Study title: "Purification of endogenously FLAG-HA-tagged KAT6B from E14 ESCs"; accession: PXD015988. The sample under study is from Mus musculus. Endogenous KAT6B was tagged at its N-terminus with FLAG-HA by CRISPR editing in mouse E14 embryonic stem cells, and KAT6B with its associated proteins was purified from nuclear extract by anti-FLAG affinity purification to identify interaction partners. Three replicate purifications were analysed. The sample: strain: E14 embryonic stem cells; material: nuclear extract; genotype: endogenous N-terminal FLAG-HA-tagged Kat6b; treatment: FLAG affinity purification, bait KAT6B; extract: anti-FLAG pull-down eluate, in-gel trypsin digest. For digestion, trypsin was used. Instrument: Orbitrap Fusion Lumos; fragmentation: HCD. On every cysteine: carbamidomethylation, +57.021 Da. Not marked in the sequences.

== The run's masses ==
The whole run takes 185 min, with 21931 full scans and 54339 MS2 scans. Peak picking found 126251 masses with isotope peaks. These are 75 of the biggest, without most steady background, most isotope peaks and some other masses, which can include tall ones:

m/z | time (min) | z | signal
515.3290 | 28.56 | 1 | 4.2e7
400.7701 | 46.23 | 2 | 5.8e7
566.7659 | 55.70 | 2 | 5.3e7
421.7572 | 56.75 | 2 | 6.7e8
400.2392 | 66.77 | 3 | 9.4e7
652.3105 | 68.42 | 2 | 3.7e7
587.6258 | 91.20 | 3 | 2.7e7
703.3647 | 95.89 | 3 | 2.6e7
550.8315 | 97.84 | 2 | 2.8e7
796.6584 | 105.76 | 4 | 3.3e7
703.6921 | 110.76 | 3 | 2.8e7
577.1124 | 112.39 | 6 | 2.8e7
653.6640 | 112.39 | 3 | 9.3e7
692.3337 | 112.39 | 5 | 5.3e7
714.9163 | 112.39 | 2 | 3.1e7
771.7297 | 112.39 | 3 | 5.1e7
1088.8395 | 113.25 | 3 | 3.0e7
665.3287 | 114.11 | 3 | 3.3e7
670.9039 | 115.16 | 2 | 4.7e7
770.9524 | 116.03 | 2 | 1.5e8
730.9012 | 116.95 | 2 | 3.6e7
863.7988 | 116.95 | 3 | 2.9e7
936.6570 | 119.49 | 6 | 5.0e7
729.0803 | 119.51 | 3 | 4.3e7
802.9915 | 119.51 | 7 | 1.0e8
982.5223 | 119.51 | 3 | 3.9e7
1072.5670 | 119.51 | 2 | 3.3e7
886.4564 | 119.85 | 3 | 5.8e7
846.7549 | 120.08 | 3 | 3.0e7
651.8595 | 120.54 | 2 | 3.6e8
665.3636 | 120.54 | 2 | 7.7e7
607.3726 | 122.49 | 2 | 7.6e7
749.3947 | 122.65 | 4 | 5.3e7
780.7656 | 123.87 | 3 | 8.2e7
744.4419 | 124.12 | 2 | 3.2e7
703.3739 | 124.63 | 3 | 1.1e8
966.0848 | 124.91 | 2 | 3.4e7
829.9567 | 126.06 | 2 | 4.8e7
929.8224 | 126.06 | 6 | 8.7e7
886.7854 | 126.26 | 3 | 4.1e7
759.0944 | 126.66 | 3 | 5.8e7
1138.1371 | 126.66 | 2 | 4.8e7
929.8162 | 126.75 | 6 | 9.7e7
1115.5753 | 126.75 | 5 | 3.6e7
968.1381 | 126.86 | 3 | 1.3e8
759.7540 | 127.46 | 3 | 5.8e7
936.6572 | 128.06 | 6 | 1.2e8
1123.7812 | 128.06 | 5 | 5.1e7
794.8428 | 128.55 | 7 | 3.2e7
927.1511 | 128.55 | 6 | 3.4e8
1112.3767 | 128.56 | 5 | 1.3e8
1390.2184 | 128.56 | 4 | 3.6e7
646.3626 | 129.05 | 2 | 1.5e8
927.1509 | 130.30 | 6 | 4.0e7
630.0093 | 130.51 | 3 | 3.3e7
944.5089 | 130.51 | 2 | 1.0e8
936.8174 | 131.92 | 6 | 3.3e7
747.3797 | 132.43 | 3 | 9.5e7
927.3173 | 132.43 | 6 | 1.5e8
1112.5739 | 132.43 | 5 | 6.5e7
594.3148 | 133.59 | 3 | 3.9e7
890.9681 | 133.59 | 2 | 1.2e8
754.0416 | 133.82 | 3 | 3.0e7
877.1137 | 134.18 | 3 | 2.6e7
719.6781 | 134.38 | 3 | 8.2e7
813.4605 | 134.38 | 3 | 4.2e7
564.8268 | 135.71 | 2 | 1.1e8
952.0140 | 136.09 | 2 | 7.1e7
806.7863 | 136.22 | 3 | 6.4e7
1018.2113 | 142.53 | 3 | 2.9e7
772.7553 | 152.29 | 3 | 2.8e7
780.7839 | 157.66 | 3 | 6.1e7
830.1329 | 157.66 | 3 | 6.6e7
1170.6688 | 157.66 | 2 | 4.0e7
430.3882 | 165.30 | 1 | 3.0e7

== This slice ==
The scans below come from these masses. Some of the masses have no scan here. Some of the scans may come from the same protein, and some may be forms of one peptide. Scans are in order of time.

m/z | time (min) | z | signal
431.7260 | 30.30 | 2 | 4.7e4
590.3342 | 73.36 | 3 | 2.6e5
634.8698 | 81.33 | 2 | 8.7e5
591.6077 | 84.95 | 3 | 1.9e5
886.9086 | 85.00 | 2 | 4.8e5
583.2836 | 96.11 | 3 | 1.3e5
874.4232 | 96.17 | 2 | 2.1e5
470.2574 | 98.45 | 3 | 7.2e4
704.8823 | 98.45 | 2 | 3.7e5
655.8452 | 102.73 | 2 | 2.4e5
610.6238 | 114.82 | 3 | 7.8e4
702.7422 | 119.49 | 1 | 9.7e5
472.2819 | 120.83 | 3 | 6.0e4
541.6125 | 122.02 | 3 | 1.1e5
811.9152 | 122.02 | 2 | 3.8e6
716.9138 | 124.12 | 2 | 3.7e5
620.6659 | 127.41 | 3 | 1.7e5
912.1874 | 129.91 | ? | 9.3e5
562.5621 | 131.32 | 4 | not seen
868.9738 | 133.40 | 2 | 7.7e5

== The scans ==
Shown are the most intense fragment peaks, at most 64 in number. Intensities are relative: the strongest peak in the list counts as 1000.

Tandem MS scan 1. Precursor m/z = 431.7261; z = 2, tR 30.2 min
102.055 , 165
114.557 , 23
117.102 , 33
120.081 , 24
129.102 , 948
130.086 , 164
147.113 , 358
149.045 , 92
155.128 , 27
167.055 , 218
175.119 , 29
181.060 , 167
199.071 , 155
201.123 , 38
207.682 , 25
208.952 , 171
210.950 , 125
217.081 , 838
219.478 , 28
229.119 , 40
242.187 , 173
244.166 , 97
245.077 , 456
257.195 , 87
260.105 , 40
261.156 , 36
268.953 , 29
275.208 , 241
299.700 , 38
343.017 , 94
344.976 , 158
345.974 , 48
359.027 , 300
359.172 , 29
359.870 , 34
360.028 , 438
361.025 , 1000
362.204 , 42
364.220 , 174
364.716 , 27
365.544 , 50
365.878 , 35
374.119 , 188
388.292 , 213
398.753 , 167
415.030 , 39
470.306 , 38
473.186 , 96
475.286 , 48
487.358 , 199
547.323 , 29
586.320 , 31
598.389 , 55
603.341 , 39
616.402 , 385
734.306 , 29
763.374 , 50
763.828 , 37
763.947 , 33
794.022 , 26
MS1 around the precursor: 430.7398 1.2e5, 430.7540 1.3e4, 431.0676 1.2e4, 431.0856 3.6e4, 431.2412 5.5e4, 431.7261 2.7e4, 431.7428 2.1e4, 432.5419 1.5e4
Interpreted peaks: 129.102: y1-H2O, 130.086: y1-NH3, 147.113: y1, 260.105: b2, 261.156: y2, 362.204: y3, 475.286: y4, 586.320: y5-NH3, 603.341: y5, 763.374: y6
First choice: VCQLTNK
Certainty: highly likely

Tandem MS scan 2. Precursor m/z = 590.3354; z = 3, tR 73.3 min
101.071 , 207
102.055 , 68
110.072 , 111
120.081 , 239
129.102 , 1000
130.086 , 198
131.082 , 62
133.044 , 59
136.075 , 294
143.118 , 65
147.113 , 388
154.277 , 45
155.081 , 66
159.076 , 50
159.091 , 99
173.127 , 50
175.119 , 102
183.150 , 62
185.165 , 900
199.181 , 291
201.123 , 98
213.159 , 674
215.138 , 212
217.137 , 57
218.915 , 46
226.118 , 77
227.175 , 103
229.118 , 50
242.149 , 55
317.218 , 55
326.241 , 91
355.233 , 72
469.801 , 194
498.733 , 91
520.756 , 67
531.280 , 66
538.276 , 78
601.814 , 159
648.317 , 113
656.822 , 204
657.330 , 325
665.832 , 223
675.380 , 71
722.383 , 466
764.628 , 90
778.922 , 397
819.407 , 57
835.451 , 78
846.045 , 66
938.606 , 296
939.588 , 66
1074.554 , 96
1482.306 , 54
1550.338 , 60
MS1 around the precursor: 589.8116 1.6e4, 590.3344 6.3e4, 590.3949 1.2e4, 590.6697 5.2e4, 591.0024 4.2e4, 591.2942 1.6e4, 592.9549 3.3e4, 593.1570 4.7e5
Interpreted peaks: 101.071: Imm-Q, 129.102: y1-H2O, 130.086: y1-NH3, 147.113: y1, 185.165: a2, 199.181: int. LL-CO, 213.159: b2, 227.175: int. LL, 242.149: int. LQ, 317.218: y3, 326.241: b3, 355.233: int. LLQ, 601.814: y11++, 656.822: y12-H2O++, 657.330: y12-NH3++, 665.832: y12++, 675.380: y6, 722.383: y13++, 778.922: y14++, 835.451: y15++, 1074.554: y10
First choice: VLLLQQGLNDRSDAVK
Certainty: almost certain

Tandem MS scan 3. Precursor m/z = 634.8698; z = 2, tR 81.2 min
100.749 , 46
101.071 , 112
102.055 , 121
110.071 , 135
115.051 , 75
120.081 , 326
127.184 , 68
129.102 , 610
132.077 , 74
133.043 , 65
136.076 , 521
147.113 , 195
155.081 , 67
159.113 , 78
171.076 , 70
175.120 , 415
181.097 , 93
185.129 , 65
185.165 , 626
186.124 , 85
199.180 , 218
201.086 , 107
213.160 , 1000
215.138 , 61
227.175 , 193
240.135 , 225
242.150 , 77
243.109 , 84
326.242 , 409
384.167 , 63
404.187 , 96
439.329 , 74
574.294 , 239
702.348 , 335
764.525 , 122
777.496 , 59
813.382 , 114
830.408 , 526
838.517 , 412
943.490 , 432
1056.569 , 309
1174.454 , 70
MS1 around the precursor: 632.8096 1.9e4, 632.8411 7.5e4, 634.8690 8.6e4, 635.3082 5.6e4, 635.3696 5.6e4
Against scan 2, the neutral mass is about 500.26 Da lighter. The peaks in common include scan 2's b2 and b3. Moved by the same mass: scan 2's y6 to 175.120 (y1 here), y10 to 574.294 (y5 here).
Interpreted peaks: 101.071: Imm-Q, 175.120: y1, 185.165: a2, 199.180: int. LL-CO, 213.160: b2, 227.175: int. LL, 242.150: int. LQ, 326.242: b3, 404.187: y3, 439.329: b4, 574.294: y5, 702.348: y6, 813.382: y7-NH3, 830.408: y7, 943.490: y8, 1056.569: y9
First choice: VLLLQQGLNDR
Certainty: almost certain

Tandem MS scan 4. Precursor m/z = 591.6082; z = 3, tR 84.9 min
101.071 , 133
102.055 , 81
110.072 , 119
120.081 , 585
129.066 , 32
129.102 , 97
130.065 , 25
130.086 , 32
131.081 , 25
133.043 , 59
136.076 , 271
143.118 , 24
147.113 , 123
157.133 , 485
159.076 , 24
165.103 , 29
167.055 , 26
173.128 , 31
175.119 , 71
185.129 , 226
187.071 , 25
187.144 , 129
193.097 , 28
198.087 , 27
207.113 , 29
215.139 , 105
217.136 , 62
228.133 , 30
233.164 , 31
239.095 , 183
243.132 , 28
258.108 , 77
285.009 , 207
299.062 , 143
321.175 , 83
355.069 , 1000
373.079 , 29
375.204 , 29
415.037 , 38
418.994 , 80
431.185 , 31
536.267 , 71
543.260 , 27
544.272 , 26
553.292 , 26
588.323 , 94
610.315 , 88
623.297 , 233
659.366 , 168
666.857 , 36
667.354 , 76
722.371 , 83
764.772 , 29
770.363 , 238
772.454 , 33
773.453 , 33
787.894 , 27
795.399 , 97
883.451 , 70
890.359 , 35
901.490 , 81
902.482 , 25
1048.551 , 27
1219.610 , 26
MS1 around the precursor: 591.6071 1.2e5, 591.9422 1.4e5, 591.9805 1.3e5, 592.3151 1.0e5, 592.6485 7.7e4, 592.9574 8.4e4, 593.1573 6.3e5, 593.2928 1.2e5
Interpreted peaks: 101.071: Imm-Q, 120.081: Imm-F, 129.102: y1-H2O, 130.086: y1-NH3, 133.043: Imm-C(cam), 147.113: y1, 321.175: y3, 431.185: b5, 536.267: y5, 544.272: b6, 623.297: y6, 770.363: y7, 883.451: y8, 890.359: b9
First choice: SGQSALCDALFSSQSSK
Certainty: almost certain

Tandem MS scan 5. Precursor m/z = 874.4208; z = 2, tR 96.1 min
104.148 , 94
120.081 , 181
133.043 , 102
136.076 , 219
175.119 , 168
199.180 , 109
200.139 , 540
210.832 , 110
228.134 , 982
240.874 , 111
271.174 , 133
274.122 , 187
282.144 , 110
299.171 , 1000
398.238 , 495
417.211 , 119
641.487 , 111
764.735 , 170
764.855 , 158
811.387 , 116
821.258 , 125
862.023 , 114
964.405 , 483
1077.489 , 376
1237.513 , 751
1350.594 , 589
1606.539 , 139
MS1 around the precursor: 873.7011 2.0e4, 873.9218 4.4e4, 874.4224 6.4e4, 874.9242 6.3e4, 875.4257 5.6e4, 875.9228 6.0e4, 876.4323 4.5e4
Interpreted peaks: 133.043: Imm-C(cam), 175.119: y1, 200.139: a2, 228.134: b2, 271.174: a3, 274.122: int. LC, 282.144: b3-NH3, 299.171: b3, 398.238: b4, 964.405: y8, 1077.489: y9, 1237.513: y10, 1350.594: y11
First choice: NLAVLCLGCCGLQNR
Certainty: almost certain

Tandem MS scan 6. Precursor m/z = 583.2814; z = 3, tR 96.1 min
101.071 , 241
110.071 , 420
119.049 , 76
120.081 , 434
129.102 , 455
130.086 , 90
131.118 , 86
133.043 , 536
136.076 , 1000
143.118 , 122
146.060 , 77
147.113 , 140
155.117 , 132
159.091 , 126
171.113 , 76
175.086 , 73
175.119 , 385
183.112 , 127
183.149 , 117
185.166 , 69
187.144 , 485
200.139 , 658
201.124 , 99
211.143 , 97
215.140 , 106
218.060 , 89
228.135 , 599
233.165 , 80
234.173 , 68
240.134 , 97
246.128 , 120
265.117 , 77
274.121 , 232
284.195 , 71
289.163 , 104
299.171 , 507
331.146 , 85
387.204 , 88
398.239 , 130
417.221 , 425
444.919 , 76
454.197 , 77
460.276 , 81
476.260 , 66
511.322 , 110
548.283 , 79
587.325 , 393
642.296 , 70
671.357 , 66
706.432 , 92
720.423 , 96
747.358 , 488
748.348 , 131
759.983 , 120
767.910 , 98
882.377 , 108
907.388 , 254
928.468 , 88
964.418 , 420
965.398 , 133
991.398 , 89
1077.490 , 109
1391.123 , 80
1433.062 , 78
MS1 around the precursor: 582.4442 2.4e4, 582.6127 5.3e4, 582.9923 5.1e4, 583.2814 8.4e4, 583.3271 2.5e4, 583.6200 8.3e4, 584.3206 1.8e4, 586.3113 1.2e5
The same neutral mass as scan 5, at another charge and at about the same time. The peaks in common include that scan's b2, b3, b4, y1, y8 and y9.
Interpreted peaks: 101.071: Imm-Q, 133.043: Imm-C(cam), 175.119: y1, 200.139: a2, 228.135: b2, 284.195: int. LAV, 289.163: y2, 299.171: b3, 331.146: int. CLG, 387.204: int. LCL, 398.239: b4, 417.221: y3, 454.197: y7++, 511.322: b5, 587.325: y5, 671.357: b6, 747.358: y6, 907.388: y7, 964.418: y8, 1077.490: y9
First choice: NLAVLCLGCCGLQNR
Certainty: almost certain

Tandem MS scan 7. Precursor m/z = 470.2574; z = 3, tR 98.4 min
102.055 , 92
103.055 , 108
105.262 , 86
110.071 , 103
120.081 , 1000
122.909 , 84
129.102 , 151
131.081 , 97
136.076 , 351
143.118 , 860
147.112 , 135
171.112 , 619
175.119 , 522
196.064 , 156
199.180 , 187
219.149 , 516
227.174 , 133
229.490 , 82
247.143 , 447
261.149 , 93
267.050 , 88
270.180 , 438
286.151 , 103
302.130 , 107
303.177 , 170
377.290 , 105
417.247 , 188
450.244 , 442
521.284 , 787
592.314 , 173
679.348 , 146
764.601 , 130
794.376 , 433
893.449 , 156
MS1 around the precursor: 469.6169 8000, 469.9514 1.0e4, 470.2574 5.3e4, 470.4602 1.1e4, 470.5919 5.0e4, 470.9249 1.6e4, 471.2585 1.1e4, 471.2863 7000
Interpreted peaks: 120.081: Imm-F, 143.118: a2, 171.112: b2, 175.119: y1, 219.149: int. VF-CO, 247.143: int. VF, 261.149: y4++, 270.180: b3, 286.151: y2-NH3, 303.177: y2, 417.247: b4, 450.244: y3, 521.284: y4, 592.314: y5, 679.348: y6, 794.376: y7, 893.449: y8
First choice: AVVFVVDSAAFQR
Certainty: almost certain

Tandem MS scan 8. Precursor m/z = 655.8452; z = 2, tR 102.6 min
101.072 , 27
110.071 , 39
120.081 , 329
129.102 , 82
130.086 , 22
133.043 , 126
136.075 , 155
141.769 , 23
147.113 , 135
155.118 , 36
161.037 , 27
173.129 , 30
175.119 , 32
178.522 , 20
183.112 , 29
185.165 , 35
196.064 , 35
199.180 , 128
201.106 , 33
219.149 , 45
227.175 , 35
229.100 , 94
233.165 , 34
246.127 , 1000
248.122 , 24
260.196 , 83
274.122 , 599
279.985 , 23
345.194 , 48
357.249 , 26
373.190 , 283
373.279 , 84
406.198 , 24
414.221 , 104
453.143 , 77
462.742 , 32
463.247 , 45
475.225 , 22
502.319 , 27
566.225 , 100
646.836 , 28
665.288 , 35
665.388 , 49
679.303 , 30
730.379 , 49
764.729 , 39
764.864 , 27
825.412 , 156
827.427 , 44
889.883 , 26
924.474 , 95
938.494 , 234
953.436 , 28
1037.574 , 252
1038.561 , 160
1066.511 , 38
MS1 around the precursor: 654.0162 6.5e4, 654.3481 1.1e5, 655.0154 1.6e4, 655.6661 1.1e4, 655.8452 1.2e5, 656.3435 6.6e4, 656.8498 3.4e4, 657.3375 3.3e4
Interpreted peaks: 129.102: y1-H2O, 130.086: y1-NH3, 133.043: a1, 136.075: Imm-Y, 147.113: y1, 199.180: int. LL-CO, 227.175: int. LL, 246.127: a2, 260.196: y2, 274.122: b2, 345.194: a3, 373.190: b3, 373.279: y3, 406.198: int. YEL, 453.143: int. CYE, 502.319: y4, 566.225: int. LCYE, 646.836: precursor-H2O++, 665.388: y5, 825.412: y6, 938.494: y7, 1037.574: y8
First choice: CLVLCYELLK
Certainty: almost certain

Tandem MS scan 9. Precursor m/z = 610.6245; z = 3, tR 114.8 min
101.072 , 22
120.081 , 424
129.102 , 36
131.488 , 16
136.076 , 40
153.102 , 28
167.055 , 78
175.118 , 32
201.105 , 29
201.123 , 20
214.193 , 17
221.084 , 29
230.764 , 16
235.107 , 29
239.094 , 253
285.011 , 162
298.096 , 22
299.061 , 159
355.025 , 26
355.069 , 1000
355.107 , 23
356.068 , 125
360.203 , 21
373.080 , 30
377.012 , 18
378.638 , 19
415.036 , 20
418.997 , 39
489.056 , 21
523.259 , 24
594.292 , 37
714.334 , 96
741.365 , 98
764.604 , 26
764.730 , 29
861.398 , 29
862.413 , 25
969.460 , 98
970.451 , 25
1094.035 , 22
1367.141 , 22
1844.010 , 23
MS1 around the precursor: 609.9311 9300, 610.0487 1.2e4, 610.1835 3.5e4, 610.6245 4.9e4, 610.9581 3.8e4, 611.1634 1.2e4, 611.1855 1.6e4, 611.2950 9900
Interpreted peaks: 120.081: Imm-F, 136.076: Imm-Y, 175.118: y1, 298.096: b2, 360.203: y3, 523.259: y4, 594.292: y5, 714.334: b6, 741.365: y6, 861.398: b7, 969.460: y8
First choice: HCLGVFFPMFAYANR
Certainty: almost certain

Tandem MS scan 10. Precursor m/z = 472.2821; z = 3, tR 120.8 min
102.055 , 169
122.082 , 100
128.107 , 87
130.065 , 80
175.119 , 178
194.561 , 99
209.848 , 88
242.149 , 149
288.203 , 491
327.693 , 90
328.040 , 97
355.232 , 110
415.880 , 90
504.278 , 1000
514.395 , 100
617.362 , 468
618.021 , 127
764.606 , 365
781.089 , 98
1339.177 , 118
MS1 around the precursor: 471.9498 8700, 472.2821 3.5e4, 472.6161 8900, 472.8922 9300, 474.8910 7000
Interpreted peaks: 102.055: Imm-E, 175.119: y1, 242.149: b2, 288.203: y2, 355.232: b3, 504.278: y4, 617.362: y5
First choice: IQIVTEIISEIR picked at isotope +1
Certainty: almost certain

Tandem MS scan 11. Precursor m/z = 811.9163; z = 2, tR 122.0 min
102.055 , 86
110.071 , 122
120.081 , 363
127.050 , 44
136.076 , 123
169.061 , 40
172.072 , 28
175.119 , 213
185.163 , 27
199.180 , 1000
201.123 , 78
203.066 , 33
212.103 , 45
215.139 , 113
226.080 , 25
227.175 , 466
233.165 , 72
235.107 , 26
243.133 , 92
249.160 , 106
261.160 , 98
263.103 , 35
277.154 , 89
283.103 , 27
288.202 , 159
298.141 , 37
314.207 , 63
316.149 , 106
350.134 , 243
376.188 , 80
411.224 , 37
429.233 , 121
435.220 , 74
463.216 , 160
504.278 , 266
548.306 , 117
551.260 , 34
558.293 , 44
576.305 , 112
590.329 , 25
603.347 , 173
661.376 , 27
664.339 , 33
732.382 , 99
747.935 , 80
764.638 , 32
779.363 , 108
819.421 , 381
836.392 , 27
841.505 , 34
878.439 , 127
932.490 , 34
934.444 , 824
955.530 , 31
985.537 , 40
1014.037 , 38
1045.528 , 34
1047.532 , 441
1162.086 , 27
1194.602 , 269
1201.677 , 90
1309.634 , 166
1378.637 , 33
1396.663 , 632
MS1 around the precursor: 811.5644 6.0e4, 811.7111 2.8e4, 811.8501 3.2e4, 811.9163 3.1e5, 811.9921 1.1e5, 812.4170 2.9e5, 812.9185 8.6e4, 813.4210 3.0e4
Interpreted peaks: 102.055: Imm-E, 120.081: Imm-F, 175.119: y1, 199.180: a2, 201.123: int. LS, 203.066: int. SD, 215.139: int. EL-CO, 227.175: b2, 233.165: int. FL-CO, 235.107: int. DF-CO, 243.133: int. EL, 261.160: int. FL, 263.103: int. DF, 288.202: y2, 298.141: int. LSD-H2O, 314.207: b3, 316.149: int. LSD, 350.134: int. SDF, 376.188: int. DFL, 411.224: b4-H2O, 429.233: b4, 463.216: int. LSDF, 504.278: y4, 548.306: a5, 558.293: b5-H2O, 576.305: b5, 603.347: y5, 732.382: y6, 819.421: y7, 934.444: y8, 1047.532: y9, 1194.602: y10, 1309.634: y11, 1378.637: y12-H2O, 1396.663: y12
First choice: LLSDFLDSEVSELR
Certainty: almost certain

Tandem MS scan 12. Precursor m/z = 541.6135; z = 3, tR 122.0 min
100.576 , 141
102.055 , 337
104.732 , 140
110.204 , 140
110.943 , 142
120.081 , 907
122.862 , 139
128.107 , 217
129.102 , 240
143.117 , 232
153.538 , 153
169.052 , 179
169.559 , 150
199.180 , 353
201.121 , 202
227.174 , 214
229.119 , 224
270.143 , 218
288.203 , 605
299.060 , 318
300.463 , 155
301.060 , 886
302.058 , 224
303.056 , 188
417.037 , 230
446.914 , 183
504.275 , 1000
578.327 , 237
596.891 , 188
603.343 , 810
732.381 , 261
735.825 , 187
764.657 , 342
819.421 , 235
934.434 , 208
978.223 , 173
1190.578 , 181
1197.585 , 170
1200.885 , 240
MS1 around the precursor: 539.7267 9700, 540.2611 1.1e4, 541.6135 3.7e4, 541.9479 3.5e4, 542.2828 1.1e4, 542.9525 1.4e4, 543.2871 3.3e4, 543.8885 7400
The same neutral mass as scan 11, in a different charge state and at about the same time. Shared peaks include that scan's b2, y2, y4, y5, y6, y7 and y8.
Interpreted peaks: 102.055: Imm-E, 120.081: Imm-F, 199.180: a2, 201.121: int. LS, 227.174: b2, 229.119: int. LD, 288.203: y2, 504.275: y4, 603.343: y5, 732.381: y6, 819.421: y7, 934.434: y8
First choice: LLSDFLDSEVSELR
Certainty: almost certain

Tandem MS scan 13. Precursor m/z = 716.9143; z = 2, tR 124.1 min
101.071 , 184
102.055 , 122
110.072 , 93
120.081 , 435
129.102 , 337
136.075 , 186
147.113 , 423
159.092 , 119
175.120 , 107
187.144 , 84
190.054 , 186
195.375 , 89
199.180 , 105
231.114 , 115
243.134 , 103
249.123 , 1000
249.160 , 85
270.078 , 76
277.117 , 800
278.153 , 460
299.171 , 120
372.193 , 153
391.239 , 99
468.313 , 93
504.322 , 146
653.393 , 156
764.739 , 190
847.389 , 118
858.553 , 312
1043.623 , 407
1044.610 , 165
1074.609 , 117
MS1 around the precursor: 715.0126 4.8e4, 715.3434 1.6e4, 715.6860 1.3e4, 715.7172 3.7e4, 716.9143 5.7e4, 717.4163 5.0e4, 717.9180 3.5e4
Interpreted peaks: 101.071: Imm-Q, 102.055: a1, 120.081: Imm-F, 129.102: y1-H2O, 147.113: y1, 249.123: a2, 277.117: b2, 278.153: y2, 299.171: int. IGQ, 372.193: b3-H2O, 391.239: y3, 504.322: y4, 858.553: y7, 1043.623: y9
First choice: EFIGQQLILIMK
Certainty: almost certain

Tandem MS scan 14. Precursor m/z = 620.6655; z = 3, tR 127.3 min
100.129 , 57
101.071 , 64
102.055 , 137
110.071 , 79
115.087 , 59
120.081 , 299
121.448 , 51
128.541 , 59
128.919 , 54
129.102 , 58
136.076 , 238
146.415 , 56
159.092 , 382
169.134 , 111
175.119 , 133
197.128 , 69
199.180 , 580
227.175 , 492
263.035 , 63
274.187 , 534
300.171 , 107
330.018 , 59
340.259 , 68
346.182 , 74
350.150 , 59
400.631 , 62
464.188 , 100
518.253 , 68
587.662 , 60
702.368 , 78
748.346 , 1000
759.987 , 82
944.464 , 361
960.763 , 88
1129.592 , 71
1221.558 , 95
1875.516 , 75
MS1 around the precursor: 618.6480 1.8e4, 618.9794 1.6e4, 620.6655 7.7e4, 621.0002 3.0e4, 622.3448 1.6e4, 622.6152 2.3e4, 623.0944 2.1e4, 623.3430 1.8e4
Interpreted peaks: 102.055: Imm-E, 136.076: Imm-Y, 159.092: Imm-W, 169.134: int. PV-CO, 175.119: y1, 197.128: int. PV, 199.180: a2, 227.175: b2, 274.187: y2, 300.171: int. LW, 340.259: b3, 350.150: int. WY, 518.253: y4, 748.346: y6, 944.464: y8
First choice: LILLWYNPVTEEDVR
Certainty: almost certain

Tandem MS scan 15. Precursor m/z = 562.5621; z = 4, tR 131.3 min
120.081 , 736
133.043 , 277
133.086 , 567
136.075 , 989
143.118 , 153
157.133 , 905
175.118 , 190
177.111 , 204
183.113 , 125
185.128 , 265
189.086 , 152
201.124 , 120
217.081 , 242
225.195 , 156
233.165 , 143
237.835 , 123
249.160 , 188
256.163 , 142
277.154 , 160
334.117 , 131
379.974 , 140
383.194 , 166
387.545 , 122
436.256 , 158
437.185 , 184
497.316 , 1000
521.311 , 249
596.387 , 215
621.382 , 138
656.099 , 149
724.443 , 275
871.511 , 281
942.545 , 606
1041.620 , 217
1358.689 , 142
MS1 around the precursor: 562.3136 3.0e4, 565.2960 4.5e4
Interpreted peaks: 120.081: Imm-F, 133.043: Imm-C(cam), 136.075: Imm-Y, 157.133: a2, 183.113: int. LS-H2O, 185.128: b2, 189.086: int. SE-CO, 201.124: int. LS, 217.081: int. SE, 249.160: y4++, 256.163: int. LAA, 277.154: int. YL, 383.194: b4-H2O, 436.256: y7++, 437.185: int. LCY, 497.316: y4, 521.311: y9++, 596.387: y5, 724.443: y6, 871.511: y7, 942.545: y8, 1041.620: y9
First choice: ALSELAALCYLVAFQVPRPK picked at isotope +1
Certainty: highly likely

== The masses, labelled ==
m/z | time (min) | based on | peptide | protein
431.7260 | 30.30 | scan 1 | VCQLTNK | Ncapg
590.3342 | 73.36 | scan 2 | VLLLQQGLNDRSDAVK | Ncapg
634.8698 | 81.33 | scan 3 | VLLLQQGLNDR | Ncapg
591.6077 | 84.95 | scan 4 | SGQSALCDALFSSQSSK | Ranbp2
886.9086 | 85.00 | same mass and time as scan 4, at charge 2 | SGQSALCDALFSSQSSK | Ranbp2
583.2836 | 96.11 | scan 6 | NLAVLCLGCCGLQNR | Ncapg
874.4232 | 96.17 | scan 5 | NLAVLCLGCCGLQNR | Ncapg
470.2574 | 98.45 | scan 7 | AVVFVVDSAAFQR | Srprb
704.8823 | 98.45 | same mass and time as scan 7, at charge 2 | AVVFVVDSAAFQR | Srprb
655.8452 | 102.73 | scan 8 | CLVLCYELLK | Ncapg
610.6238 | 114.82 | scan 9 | HCLGVFFPMFAYANR | Ncapg
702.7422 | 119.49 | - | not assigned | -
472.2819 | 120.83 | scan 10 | IQIVTEIISEIR picked at isotope +1 | Ncapg
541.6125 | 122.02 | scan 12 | LLSDFLDSEVSELR | Ncapg
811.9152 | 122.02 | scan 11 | LLSDFLDSEVSELR | Ncapg
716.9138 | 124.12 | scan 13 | EFIGQQLILIMK | Ncapg
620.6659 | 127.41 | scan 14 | LILLWYNPVTEEDVR | Ncapg
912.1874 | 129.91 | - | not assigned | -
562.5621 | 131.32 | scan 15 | ALSELAALCYLVAFQVPRPK picked at isotope +1 | Ranbp2
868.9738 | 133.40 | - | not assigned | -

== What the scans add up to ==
- Scans 1, 2, 3, 5, 6, 8, 9, 10, 11, 12, 13 and 14: 10 peptides of Non-SMC condensin I complex, subunit G (Ncapg, E9PWG6). These scans cover residues 118-124, 247-262, 399-410, 459-470, 558-567, 600-614, 693-706, 731-745 and 748-762 of its 1004 residues.
- Scans 4 and 15: 2 peptides of E3 SUMO-protein ligase RanBP2 (Ranbp2, Q9ERU9). These scans cover residues 311-330 and 380-396 of its 3053 residues.